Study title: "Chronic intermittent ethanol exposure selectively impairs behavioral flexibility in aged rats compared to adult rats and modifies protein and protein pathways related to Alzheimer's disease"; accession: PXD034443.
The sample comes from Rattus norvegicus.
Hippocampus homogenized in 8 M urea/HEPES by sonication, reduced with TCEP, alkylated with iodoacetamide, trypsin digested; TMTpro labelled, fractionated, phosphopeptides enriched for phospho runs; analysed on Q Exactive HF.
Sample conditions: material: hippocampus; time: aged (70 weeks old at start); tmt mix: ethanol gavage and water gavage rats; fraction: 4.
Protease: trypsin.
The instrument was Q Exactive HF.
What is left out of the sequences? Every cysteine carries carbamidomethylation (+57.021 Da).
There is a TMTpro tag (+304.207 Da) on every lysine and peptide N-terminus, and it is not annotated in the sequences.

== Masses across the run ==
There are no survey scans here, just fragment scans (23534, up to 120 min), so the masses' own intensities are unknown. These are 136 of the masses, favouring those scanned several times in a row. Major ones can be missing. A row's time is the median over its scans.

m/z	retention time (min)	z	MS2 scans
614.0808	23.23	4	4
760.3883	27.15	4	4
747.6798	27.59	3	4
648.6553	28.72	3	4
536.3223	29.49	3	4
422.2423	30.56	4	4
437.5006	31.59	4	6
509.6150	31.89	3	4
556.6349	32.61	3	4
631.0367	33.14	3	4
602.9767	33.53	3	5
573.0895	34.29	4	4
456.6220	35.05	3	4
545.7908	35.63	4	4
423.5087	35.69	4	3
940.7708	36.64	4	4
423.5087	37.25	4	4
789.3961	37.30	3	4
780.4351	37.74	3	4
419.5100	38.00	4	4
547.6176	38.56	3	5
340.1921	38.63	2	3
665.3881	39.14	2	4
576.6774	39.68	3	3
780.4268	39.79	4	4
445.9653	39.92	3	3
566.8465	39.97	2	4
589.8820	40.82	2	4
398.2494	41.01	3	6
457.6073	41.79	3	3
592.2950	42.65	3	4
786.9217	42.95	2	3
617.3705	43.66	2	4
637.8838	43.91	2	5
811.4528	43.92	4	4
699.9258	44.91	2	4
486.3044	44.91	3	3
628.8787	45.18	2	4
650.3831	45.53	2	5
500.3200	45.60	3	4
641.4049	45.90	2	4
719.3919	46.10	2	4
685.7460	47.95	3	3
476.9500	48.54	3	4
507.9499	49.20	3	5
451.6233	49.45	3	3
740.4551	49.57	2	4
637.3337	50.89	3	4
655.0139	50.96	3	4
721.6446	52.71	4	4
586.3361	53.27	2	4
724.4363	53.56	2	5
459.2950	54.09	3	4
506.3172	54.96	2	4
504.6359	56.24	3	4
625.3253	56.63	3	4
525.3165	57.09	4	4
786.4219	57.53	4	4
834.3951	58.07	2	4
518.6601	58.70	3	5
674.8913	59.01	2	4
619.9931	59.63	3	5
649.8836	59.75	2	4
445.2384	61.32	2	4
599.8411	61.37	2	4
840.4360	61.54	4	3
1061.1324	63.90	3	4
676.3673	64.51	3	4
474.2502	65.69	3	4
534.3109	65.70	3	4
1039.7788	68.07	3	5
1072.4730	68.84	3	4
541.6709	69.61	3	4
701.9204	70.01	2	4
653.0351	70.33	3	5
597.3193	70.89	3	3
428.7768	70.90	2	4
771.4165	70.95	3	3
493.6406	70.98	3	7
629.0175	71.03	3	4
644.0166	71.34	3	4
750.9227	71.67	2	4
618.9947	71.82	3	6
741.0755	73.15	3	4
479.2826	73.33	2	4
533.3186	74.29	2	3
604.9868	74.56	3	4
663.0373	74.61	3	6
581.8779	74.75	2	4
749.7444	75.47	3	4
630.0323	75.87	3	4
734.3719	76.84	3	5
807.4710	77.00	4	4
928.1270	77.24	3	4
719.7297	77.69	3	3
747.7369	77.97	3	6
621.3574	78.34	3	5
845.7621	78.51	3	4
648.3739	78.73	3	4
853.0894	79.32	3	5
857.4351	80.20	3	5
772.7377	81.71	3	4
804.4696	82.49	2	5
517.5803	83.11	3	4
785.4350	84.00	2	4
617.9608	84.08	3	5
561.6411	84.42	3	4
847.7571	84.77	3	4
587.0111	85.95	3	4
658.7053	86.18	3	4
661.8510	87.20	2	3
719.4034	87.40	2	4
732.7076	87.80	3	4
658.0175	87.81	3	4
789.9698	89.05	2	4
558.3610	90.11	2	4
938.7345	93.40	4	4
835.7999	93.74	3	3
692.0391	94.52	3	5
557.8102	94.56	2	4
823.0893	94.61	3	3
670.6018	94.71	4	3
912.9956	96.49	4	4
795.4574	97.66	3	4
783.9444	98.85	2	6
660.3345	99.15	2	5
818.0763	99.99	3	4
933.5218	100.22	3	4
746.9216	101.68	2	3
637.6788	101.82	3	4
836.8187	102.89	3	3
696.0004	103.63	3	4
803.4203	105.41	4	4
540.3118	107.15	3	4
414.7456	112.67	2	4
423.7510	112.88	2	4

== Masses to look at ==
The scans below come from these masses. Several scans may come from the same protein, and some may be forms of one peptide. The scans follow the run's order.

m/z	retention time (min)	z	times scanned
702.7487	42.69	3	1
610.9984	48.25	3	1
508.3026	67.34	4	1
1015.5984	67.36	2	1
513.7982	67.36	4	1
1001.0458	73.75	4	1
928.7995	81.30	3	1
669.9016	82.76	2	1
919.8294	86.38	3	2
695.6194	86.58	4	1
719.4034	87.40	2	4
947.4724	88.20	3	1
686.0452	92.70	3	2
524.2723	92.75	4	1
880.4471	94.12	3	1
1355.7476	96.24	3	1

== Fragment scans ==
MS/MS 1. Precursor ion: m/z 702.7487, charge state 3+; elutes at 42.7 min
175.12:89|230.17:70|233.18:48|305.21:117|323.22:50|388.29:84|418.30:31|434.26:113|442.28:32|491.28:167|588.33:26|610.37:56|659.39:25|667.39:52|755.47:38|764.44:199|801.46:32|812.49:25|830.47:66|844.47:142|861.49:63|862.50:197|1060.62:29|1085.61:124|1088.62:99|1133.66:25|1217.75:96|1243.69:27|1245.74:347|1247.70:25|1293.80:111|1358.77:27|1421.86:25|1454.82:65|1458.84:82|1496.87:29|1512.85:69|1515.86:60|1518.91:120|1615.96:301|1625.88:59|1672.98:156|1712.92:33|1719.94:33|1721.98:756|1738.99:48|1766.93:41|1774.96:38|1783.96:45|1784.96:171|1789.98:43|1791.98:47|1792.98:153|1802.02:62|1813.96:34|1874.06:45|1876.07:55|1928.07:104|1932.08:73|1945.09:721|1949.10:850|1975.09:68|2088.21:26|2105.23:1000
Top candidate: Q[Deamidated]GPPQKPPGPAGPIR
Chance of being right: 99%
Protein: Synapsin-1 (Syn1, P09951)
What each peak is:
175.12	y1
442.28	y4
610.37	y6
667.39	y7
764.44	y8
861.49	y9
1293.80	y10
1421.86	y11
1518.91	y12
1615.96	y13
1672.98	y14
434.26	b1
491.28	b2
588.33	b3
1245.74	b6
1496.87	b9
1721.98	b12
844.47	y9-NH3
1802.02	b13-NH3
1217.75	a6
755.47	PPQK internal
305.21	intact tag

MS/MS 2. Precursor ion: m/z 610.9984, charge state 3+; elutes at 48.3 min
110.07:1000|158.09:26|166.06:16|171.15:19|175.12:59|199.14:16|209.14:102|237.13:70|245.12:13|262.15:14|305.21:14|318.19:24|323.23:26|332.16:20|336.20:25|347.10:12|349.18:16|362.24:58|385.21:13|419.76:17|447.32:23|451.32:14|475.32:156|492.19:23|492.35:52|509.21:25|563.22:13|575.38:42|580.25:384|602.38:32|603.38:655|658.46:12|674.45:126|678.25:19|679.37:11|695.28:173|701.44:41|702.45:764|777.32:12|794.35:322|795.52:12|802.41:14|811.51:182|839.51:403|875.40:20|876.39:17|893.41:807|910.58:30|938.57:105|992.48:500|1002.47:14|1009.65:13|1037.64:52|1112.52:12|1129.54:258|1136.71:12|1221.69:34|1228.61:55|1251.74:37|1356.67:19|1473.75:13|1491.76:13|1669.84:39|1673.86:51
Top candidate: GLQVHVVVDACSSR
Chance of being right: 99%
Protein: Isochorismatase domain containing 2A (Isoc2a, A0A8I6GL72)
What each peak is:
175.12	y1
262.15	y2
349.18	y3
509.21	y4
580.25	y5
695.28	y6
794.35	y7
893.41	y8
992.48	y9
1129.54	y10
1228.61	y11
1356.67	y12
362.24	b1
475.32	b2
603.38	b3
702.45	b4
839.51	b5
938.57	b6
1037.64	b7
1136.71	b8
1251.74	b9
158.09	y1-NH3
245.12	y2-NH3
332.16	y3-NH3
492.19	y4-NH3
563.22	y5-NH3
678.25	y6-NH3
777.32	y7-NH3
875.40	y8-H2O
876.39	y8-NH3
1112.52	y10-NH3
447.32	a2
575.38	a3
674.45	a4
811.51	a5
910.58	a6
1009.65	a7
171.15	VV-CO internal
199.14	VV internal
209.14	VH-CO internal
237.13	VH internal
336.20	VHV internal
347.10	DAC internal
385.21	VVDA internal
110.07	Imm-H
305.21	intact tag

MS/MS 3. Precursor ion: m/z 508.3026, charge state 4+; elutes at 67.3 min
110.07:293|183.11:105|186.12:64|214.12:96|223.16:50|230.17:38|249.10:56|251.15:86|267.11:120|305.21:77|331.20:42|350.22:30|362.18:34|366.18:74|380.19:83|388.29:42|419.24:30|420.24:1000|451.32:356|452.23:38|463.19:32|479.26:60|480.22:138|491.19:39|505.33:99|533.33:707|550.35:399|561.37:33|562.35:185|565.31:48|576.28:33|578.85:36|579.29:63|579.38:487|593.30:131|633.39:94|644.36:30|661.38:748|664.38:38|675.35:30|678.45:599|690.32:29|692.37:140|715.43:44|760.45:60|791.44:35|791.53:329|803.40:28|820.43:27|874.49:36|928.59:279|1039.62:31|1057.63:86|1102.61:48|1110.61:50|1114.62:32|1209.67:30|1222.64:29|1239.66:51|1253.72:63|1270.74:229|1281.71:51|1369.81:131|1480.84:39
Top candidate: DLQVNVEHLVQK
Chance of being right: 99%
Protein: ATP-dependent 6-phosphofructokinase, muscle type (Pfkm, P47858)
What each peak is:
451.32	y1
579.38	y2
678.45	y3
791.53	y4
928.59	y5
1057.63	y6
578.85	y7(2+)
1270.74	y8
1369.81	y9
420.24	b1
533.33	b2
661.38	b3
760.45	b4
874.49	b5
1102.61	b7
1239.66	b8
561.37	y2-H2O
562.35	y2-NH3
1039.62	y6-H2O
1253.72	y8-NH3
1480.84	y10-NH3
644.36	b3-NH3
1222.64	b8-NH3
505.33	a2
633.39	a3
186.12	VN-CO internal
214.12	VN internal
223.16	HL-CO internal
249.10	EH-H2O internal
251.15	HL internal
267.11	EH internal
350.22	HLV internal
362.18	EHL-H2O internal
366.18	VEH internal
380.19	EHL internal
479.26	VEHL internal
480.22	NVEH internal
110.07	Imm-H
305.21	intact tag

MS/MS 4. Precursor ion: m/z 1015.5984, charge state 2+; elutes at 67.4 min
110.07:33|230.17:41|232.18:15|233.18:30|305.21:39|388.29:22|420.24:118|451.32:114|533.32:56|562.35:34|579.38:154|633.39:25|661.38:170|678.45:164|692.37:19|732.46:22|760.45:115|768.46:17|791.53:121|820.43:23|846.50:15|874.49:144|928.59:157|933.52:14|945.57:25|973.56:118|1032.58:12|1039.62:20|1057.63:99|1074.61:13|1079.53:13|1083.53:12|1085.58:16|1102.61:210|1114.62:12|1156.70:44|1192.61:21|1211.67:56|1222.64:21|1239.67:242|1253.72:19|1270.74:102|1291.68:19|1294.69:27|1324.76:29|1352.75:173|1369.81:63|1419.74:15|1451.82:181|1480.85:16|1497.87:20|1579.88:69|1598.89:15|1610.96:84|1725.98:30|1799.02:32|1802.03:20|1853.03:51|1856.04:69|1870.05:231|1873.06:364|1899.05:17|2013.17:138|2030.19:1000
The same neutral mass as scan 3, at another charge and at about the same time. The peaks in common include scan 3's y1, y2, y3, y4, y5, y6, y8 and y9.
Top candidate: DLQVNVEHLVQK
Chance of being right: 99%
Protein: ATP-dependent 6-phosphofructokinase, muscle type (Pfkm, P47858)
What each peak is:
451.32	y1
579.38	y2
678.45	y3
791.53	y4
928.59	y5
1057.63	y6
1156.70	y7
1270.74	y8
1369.81	y9
1497.87	y10
1610.96	y11
420.24	b1
533.32	b2
661.38	b3
760.45	b4
874.49	b5
973.56	b6
1102.61	b7
1239.67	b8
1352.75	b9
1451.82	b10
1579.88	b11
562.35	y2-NH3
1039.62	y6-H2O
1253.72	y8-NH3
1480.85	y10-NH3
1085.58	b7-NH3
1222.64	b8-NH3
633.39	a3
732.46	a4
846.50	a5
945.57	a6
1074.61	a7
1211.67	a8
1324.76	a9
2030.19	p
110.07	Imm-H
305.21	intact tag

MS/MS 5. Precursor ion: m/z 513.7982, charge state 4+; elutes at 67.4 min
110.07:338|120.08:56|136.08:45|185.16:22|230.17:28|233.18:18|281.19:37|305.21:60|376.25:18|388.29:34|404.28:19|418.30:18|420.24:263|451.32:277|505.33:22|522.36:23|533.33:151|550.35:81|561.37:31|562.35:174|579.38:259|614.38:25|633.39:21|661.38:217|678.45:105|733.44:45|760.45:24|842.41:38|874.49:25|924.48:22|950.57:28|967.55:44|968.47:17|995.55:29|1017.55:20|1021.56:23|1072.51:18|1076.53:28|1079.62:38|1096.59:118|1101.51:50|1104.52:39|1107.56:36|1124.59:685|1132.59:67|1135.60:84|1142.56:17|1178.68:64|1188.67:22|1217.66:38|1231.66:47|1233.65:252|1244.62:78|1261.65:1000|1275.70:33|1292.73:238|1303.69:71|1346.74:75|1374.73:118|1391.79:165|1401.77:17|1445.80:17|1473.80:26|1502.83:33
Against scan 4, this peptide measures about 21.98 Da heavier. Shared peaks include scan 4's b1, b2, b3, b4, b5, y1, y2 and y3. Shifted by that mass: scan 4's b7 to 1124.59, b8 to 1261.65, b9 to 1374.73, b10 to 1473.80, y6 to 1079.62.
Top candidate: DLQVNVEHLVQK, carrying a sodium ion in place of a proton (+21.982 Da) at an undetermined site
Chance of being right: 90%
Protein: ATP-dependent 6-phosphofructokinase, muscle type (Pfkm, P47858)
What each peak is:
451.32	y1
579.38	y2
678.45	y3
1079.62	y6
1178.68	y7
1292.73	y8
1391.79	y9
420.24	b1
533.33	b2
661.38	b3
760.45	b4
874.49	b5
1124.59	b7
1261.65	b8
1374.73	b9
1473.80	b10
561.37	y2-H2O
562.35	y2-NH3
1275.70	y8-NH3
1502.83	y10-NH3
1107.56	b7-NH3
1244.62	b8-NH3
505.33	a2
633.39	a3
1096.59	a7
1233.65	a8
1346.74	a9
1445.80	a10
110.07	Imm-H
305.21	intact tag

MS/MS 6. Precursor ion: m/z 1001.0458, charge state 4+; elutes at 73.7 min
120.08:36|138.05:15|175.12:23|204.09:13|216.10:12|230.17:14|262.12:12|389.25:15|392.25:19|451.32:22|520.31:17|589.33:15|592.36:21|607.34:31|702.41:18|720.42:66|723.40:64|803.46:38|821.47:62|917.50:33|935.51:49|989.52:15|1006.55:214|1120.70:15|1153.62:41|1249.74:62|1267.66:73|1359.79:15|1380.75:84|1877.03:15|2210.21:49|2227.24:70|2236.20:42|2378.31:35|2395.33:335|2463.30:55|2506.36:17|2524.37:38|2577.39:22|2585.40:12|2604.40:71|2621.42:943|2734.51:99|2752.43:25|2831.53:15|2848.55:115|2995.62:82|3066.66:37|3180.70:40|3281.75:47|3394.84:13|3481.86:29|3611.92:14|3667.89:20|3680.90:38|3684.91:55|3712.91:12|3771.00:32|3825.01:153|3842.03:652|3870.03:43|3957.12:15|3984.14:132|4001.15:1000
Top candidate: SQSLTNAFNLPEPAPPRPSLSQDEVKAETIR
Chance of being right: 99%
Protein: Synapsin-1 (Syn1, P09951)
What each peak is:
175.12	y1
389.25	y3
589.33	y5
1120.70	y7
1249.74	y8
1877.03	y14
2227.24	y17
2395.33	y19
2524.37	y20
2621.42	y21
2734.51	y22
2848.55	y23
2995.62	y24
3066.66	y25
3180.70	y26
3281.75	y27
3394.84	y28
3481.86	y29
392.25	b1
520.31	b2
607.34	b3
720.42	b4
821.47	b5
935.51	b6
1006.55	b7
1153.62	b8
1267.66	b9
1380.75	b10
2752.43	b23
2210.21	y17-NH3
2378.31	y19-NH3
2506.36	y20-H2O
2604.40	y21-NH3
2831.53	y23-NH3
702.41	b4-H2O
803.46	b5-H2O
917.50	b6-H2O
989.52	b7-NH3
4001.15	p
216.10	QS internal
262.12	FN internal
120.08	Imm-F

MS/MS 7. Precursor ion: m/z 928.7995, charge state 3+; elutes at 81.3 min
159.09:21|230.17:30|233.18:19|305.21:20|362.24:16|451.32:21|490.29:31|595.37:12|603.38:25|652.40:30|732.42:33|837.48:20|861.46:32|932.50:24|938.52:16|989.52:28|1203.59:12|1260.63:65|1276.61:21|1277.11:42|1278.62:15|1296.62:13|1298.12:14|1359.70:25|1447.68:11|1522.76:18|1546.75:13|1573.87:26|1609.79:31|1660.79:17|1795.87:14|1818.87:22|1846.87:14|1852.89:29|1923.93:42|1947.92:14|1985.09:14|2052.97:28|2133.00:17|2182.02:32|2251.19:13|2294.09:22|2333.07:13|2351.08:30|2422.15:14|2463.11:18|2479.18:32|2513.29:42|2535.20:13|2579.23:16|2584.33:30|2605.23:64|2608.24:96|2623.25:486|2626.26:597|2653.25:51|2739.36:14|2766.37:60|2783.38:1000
Top candidate: no confident match

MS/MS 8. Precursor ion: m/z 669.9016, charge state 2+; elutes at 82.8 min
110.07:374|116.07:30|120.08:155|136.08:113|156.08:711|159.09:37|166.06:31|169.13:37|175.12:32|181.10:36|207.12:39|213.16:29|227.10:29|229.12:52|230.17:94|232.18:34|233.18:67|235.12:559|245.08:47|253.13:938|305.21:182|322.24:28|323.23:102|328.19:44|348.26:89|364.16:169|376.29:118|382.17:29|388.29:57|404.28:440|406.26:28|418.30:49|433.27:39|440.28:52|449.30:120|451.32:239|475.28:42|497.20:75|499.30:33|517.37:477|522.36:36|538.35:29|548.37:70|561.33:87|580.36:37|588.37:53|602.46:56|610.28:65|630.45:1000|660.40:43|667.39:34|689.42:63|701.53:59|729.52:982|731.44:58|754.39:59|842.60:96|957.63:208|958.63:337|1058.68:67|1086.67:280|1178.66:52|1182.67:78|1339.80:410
Top candidate: VLLVIDEPH
Chance of being right: 99%
Protein: Synapsin-1 (Syn1, P09951)
What each peak is:
156.08	y1
253.13	y2
382.17	y3
497.20	y4
610.28	y5
404.28	b1
517.37	b2
630.45	b3
729.52	b4
842.60	b5
957.63	b6
1086.67	b7
235.12	y2-H2O
364.16	y3-H2O
376.29	a1
602.46	a3
701.53	a4
1058.68	a7
213.16	LV internal
227.10	EP internal
229.12	ID internal
245.08	DE internal
328.19	VID internal
110.07	Imm-H
305.21	intact tag

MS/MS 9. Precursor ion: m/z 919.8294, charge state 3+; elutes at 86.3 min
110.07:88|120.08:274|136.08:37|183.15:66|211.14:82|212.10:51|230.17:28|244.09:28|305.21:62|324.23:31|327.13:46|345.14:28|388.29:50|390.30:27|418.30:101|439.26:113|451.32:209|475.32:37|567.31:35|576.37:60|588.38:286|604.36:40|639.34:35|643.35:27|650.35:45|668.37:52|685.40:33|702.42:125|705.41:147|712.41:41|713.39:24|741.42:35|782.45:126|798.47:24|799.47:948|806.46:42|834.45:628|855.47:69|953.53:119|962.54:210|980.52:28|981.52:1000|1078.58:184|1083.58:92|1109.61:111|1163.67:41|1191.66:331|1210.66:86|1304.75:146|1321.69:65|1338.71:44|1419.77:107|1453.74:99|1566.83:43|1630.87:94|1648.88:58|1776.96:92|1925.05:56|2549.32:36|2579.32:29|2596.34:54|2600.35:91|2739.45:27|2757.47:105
Top candidate: LGTEEFPLIDQTFYPNHK
Chance of being right: 99%
Protein: Synapsin-1 (Syn1, P09951)
What each peak is:
451.32	y1
588.38	y2
702.42	y3
799.47	y4
962.54	y5
1109.61	y6
1210.66	y7
1338.71	y8
1453.74	y9
1566.83	y10
1776.96	y12
418.30	b1
475.32	b2
576.37	b3
705.41	b4
834.45	b5
981.52	b6
1078.58	b7
1191.66	b8
1304.75	b9
1419.77	b10
1648.88	b12
685.40	y3-NH3
782.45	y4-NH3
1321.69	y8-NH3
1630.87	b12-H2O
390.30	a1
806.46	a5
953.53	a6
1163.67	a8
2757.47	p
183.15	PL-CO internal
211.14	PL internal
212.10	PN internal
244.09	DQ internal
324.23	PLI internal
327.13	DQT-H2O internal
345.14	DQT internal
439.26	PLID internal
567.31	PLIDQ internal
110.07	Imm-H
120.08	Imm-F
136.08	Imm-Y
305.21	intact tag

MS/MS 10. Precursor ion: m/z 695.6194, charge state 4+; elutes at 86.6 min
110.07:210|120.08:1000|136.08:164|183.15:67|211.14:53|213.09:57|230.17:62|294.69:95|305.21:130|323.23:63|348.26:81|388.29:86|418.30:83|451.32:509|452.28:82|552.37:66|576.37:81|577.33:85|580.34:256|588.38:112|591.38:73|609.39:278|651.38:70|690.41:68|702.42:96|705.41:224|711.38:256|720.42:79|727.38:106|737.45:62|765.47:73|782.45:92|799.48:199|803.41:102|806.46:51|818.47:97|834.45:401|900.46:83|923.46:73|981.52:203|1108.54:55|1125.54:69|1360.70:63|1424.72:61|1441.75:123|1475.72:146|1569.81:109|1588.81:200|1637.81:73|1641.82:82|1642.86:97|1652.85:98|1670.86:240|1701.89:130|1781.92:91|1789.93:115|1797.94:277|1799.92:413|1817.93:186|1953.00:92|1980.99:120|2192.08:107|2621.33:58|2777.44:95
Against scan 9, the neutral mass is about 21.98 Da heavier. Recurring here: scan 9's b3, b4, b5, b6, y1, y2, y3 and y4. Moved by the same mass: scan 9's b10 to 1441.75, b12 to 1670.86, y9 to 1475.72, y10 to 1588.81.
Top candidate: LGTEEFPLIDQTFYPNHK + a sodium ion in place of a proton (+21.982 Da) (site open)
Chance of being right: 90%
Protein: Synapsin-1 (Syn1, P09951)
What each peak is:
451.32	y1
588.38	y2
294.69	y2(2+)
702.42	y3
799.48	y4
1475.72	y9
1588.81	y10
1701.89	y11
418.30	b1
576.37	b3
705.41	b4
834.45	b5
981.52	b6
1441.75	b10
1569.81	b11
1670.86	b12
1817.93	b13
1980.99	b14
2192.08	b16
782.45	y4-NH3
1781.92	y12-NH3
1652.85	b12-H2O
1799.92	b13-H2O
806.46	a5
1642.86	a12
1789.93	a13
1953.00	a14
183.15	PL-CO internal
211.14	PL internal
110.07	Imm-H
120.08	Imm-F
136.08	Imm-Y
305.21	intact tag

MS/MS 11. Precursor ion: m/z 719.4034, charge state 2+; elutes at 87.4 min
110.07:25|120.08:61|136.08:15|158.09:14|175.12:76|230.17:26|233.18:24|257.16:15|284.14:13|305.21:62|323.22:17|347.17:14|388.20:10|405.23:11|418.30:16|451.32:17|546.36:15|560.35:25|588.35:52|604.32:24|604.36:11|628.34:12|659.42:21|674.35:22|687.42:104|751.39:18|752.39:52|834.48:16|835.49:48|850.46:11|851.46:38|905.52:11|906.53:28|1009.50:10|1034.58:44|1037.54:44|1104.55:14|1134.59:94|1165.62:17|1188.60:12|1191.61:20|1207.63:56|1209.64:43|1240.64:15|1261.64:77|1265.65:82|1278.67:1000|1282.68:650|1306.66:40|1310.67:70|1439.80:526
Top candidate: PWVFAQMVR
Chance of being right: 90%
Protein: Synapsin-1 (Syn1, P09951)
What each peak is:
175.12	y1
405.23	y3
604.32	y5
751.39	y6
850.46	y7
588.35	b2
687.42	b3
834.48	b4
905.52	b5
158.09	y1-NH3
257.16	y2-NH3
388.20	y3-NH3
560.35	a2
659.42	a3
120.08	Imm-F
305.21	intact tag

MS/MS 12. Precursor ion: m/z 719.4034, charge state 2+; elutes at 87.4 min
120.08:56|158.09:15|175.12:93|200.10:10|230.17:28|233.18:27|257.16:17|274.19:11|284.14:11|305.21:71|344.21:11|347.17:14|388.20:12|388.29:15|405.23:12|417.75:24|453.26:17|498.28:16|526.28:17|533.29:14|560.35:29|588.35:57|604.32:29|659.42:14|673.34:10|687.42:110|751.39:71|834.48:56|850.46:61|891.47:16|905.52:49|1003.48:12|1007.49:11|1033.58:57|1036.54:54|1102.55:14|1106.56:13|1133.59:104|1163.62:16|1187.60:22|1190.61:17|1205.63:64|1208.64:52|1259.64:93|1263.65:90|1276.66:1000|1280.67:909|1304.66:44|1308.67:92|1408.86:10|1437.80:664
Same precursor as scan 11 and at about the same time. The peaks in common include that scan's b3, b4, b5, y1, y3, y5, y6 and y7.
Top candidate: PWVFAQMVR
Chance of being right: 99%
Protein: Synapsin-1 (Syn1, P09951)
What each peak is:
175.12	y1
274.19	y2
405.23	y3
533.29	y4
604.32	y5
751.39	y6
850.46	y7
1036.54	y8
588.35	b2
687.42	b3
834.48	b4
905.52	b5
1033.58	b6
158.09	y1-NH3
257.16	y2-NH3
388.20	y3-NH3
560.35	a2
659.42	a3
1437.80	p
120.08	Imm-F
305.21	intact tag

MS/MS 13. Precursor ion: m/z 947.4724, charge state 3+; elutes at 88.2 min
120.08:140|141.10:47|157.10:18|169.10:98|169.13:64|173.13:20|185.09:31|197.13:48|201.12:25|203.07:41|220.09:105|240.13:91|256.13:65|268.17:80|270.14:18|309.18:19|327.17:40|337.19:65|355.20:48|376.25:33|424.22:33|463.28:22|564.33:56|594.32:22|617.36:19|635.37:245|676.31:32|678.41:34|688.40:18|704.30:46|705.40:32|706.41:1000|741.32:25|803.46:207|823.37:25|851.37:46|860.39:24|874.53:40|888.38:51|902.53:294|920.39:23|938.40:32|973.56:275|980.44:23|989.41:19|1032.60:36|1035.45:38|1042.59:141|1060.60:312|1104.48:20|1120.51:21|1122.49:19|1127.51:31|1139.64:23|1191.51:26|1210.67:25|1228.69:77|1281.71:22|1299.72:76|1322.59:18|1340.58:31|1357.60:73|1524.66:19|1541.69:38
Top candidate: ASTAAPVASPAAPSPGSSGGGGFFSSLSN
Chance of being right: 90%
Protein: Synapsin-1 (Syn1, P09951)
What each peak is:
220.09	y2
1357.60	y15
1541.69	y17
376.25	b1
463.28	b2
564.33	b3
635.37	b4
706.41	b5
803.46	b6
902.53	b7
973.56	b8
1060.60	b9
1228.69	b11
1299.72	b12
203.07	y2-NH3
1340.58	y15-NH3
1524.66	y17-NH3
617.36	b4-H2O
688.40	b5-H2O
1042.59	b9-H2O
1139.64	b10-H2O
1210.67	b11-H2O
1281.71	b12-H2O
678.41	a5
874.53	a7
1032.60	a9
141.10	AP-CO internal
157.10	SP-CO internal
169.10	AP internal
169.13	PV-CO internal
173.13	SL-CO internal
185.09	SP internal
197.13	PV internal
201.12	SL internal
240.13	AAP internal
256.13	ASP internal
268.17	APV internal
327.17	ASPA internal
337.19	PAAP internal
355.20	PVAS internal
424.22	PAAPS internal
120.08	Imm-F

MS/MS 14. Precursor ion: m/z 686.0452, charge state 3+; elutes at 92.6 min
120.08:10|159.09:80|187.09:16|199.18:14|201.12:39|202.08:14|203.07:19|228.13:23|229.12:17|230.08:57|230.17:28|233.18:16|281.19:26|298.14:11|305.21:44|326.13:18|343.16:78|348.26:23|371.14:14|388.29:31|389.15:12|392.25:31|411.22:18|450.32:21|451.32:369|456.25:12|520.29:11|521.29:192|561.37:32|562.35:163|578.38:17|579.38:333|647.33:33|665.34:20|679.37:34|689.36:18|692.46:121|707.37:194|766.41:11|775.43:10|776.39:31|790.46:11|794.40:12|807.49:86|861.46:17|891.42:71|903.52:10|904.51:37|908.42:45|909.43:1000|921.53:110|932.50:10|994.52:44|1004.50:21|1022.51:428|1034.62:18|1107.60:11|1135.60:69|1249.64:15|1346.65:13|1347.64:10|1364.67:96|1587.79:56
Top candidate: SEWSDLLNDLQK
Chance of being right: 99%
Protein: ATP-dependent 6-phosphofructokinase, muscle type (Pfkm, P47858)
What each peak is:
451.32	y1
579.38	y2
692.46	y3
807.49	y4
921.53	y5
1034.62	y6
392.25	b1
521.29	b2
707.37	b3
794.40	b4
909.43	b5
1022.51	b6
1135.60	b7
1249.64	b8
1364.67	b9
561.37	y2-H2O
562.35	y2-NH3
790.46	y4-NH3
903.52	y5-H2O
904.51	y5-NH3
689.36	b3-H2O
776.39	b4-H2O
891.42	b5-H2O
1004.50	b6-H2O
1346.65	b9-H2O
1347.64	b9-NH3
1587.79	b11-H2O
679.37	a3
766.41	a4
994.52	a6
1107.60	a7
201.12	DL-CO internal
202.08	ND-CO internal
203.07	SD internal
228.13	LN internal
229.12	DL internal
230.08	ND internal
343.16	LND internal
371.14	WSD-H2O internal
389.15	WSD internal
456.25	DLLN internal
159.09	Imm-W
305.21	intact tag

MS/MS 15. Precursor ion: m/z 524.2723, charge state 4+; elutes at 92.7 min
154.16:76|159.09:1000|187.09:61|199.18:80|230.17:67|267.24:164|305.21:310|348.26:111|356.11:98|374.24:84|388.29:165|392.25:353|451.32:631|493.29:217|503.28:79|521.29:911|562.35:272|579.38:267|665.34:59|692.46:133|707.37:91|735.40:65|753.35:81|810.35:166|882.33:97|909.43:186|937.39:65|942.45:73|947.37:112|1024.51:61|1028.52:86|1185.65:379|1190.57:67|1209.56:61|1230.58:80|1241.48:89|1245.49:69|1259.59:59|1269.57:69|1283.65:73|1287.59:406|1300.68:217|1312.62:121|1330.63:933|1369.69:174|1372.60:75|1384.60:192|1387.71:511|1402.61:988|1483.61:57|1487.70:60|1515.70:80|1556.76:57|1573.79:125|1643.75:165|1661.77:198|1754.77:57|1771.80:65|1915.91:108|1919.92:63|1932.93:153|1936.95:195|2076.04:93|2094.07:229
Compared with scan 14, the neutral mass is about 37.95 Da heavier. The peaks in common include that scan's b1, b2, b3, b5, y1, y2 and y3. Moved by the same mass: scan 14's b9 to 1402.61.
Top candidate: SEWSDLLNDLQK, carrying a calcium ion in place of two protons (+37.947 Da) at an undetermined site
Chance of being right: 90%
Protein: ATP-dependent 6-phosphofructokinase, muscle type (Pfkm, P47858)
What each peak is:
451.32	y1
579.38	y2
692.46	y3
1185.65	y7
1300.68	y8
1387.71	y9
1573.79	y10
392.25	b1
521.29	b2
707.37	b3
909.43	b5
1402.61	b9
1515.70	b10
1643.75	b11
562.35	y2-NH3
942.45	y5-NH3
1283.65	y8-NH3
1369.69	y9-H2O
1556.76	y10-NH3
503.28	b2-H2O
1384.60	b9-H2O
493.29	a2
1487.70	a10
2094.07	p
159.09	Imm-W
305.21	intact tag

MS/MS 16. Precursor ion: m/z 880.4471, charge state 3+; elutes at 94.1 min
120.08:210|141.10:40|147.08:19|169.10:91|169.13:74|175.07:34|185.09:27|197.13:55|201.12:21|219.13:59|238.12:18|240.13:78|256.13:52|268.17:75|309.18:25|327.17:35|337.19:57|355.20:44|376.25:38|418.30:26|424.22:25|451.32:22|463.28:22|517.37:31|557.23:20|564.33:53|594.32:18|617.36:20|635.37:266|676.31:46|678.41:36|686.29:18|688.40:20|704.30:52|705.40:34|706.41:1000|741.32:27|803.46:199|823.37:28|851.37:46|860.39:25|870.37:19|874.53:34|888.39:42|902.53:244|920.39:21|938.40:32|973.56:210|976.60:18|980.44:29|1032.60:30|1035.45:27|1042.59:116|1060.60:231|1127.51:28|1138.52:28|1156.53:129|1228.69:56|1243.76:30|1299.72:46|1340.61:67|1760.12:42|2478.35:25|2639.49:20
Compared with scan 13, the neutral mass is about 201.08 Da lighter. The peaks in common include that scan's b4, b5, b6, b7, b8, b9, b11 and b12. Moved by the same mass: that scan's y15 to 1156.53 (y13 here), y17 to 1340.61 (y15 here).
Top candidate: ASTAAPVASPAAPSPGSSGGGGFFSSL
Chance of being right: 99%
Protein: Synapsin-1 (Syn1, P09951)
What each peak is:
219.13	y2
1156.53	y13
1340.61	y15
376.25	b1
463.28	b2
564.33	b3
635.37	b4
706.41	b5
803.46	b6
902.53	b7
973.56	b8
1060.60	b9
1228.69	b11
1299.72	b12
201.12	y2-H2O
1138.52	y13-H2O
617.36	b4-H2O
688.40	b5-H2O
1042.59	b9-H2O
678.41	a5
874.53	a7
1032.60	a9
141.10	AP-CO internal
147.08	SS-CO internal
169.10	AP internal
169.13	PV-CO internal
175.07	SS internal
185.09	SP internal
197.13	PV internal
238.12	ASP-H2O internal
240.13	AAP internal
256.13	ASP internal
268.17	APV internal
327.17	ASPA internal
337.19	PAAP internal
355.20	PVAS internal
424.22	PAAPS internal
120.08	Imm-F

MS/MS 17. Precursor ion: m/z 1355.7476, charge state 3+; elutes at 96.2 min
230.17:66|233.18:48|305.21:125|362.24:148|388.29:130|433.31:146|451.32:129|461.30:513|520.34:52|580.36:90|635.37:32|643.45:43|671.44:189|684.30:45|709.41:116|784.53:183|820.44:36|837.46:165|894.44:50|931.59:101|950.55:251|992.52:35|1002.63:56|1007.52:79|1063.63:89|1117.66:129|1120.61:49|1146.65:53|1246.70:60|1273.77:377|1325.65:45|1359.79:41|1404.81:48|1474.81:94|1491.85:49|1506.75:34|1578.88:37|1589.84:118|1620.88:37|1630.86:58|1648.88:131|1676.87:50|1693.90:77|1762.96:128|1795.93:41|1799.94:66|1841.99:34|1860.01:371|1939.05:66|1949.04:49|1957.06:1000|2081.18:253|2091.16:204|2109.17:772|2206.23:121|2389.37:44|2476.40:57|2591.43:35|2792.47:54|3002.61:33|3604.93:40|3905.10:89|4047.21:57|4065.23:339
Top candidate: GVPIIFADELDDSKPPPSSSMPLILQEEK
Chance of being right: 99%
Protein: Dystroglycan 1 (Dag1, F1M8K0)
What each peak is:
451.32	y1
580.36	y2
709.41	y3
837.46	y4
950.55	y5
1063.63	y6
1273.77	y8
1404.81	y9
1491.85	y10
1578.88	y11
1762.96	y13
1860.01	y14
1957.06	y15
2389.37	y16
2476.40	y17
2591.43	y18
3604.93	y27
362.24	b1
461.30	b2
671.44	b4
784.53	b5
931.59	b6
1002.63	b7
1117.66	b8
1246.70	b9
1359.79	b10
1474.81	b11
1589.84	b12
1676.87	b13
2109.17	b14
2206.23	b15
2792.47	b21
3002.61	b23
820.44	y4-NH3
1648.88	y12-NH3
1841.99	y14-H2O
1939.05	y15-H2O
2091.16	b14-H2O
433.31	a2
643.45	a4
2081.18	a14
4065.23	p
520.34	SK internal
635.37	DSK internal
305.21	intact tag

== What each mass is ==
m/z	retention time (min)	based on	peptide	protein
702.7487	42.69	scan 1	Q[Deamidated]GPPQKPPGPAGPIR	Syn1
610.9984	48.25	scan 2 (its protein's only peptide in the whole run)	GLQVHVVVDACSSR	Isoc2a (rests on one peptide)
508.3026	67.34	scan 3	DLQVNVEHLVQK	Pfkm
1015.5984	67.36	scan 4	DLQVNVEHLVQK	Pfkm
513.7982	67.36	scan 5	DLQVNVEHLVQK plus a sodium ion in place of a proton (+21.982 Da), site not determined	Pfkm
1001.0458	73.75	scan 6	SQSLTNAFNLPEPAPPRPSLSQDEVKAETIR	Syn1
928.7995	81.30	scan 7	no label	-
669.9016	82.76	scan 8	VLLVIDEPH	Syn1
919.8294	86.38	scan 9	LGTEEFPLIDQTFYPNHK	Syn1
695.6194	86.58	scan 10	LGTEEFPLIDQTFYPNHK with a sodium ion in place of a proton (+21.982 Da) (unlocalised)	Syn1
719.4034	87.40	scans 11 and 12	PWVFAQMVR	Syn1
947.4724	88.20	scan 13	ASTAAPVASPAAPSPGSSGGGGFFSSLSN	Syn1
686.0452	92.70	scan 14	SEWSDLLNDLQK	Pfkm
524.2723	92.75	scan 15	SEWSDLLNDLQK and a calcium ion in place of two protons (+37.947 Da), position not fixed by the fragments	Pfkm
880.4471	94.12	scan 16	ASTAAPVASPAAPSPGSSGGGGFFSSL	Syn1
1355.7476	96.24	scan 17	GVPIIFADELDDSKPPPSSSMPLILQEEK	Dag1

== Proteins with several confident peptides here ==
- Scans 1, 6, 8, 9, 10, 11, 12, 13 and 16: 7 peptides of Synapsin-1 (Syn1, P09951). These scans cover residues 54-82, 115-123, 226-234, 239-256, 586-600 and 662-692 of its 704 residues.
- Scans 3, 4, 5, 14 and 15: 2 peptides of ATP-dependent 6-phosphofructokinase, muscle type (Pfkm, P47858). These scans cover residues 130-141 and 604-615 of its 780 residues.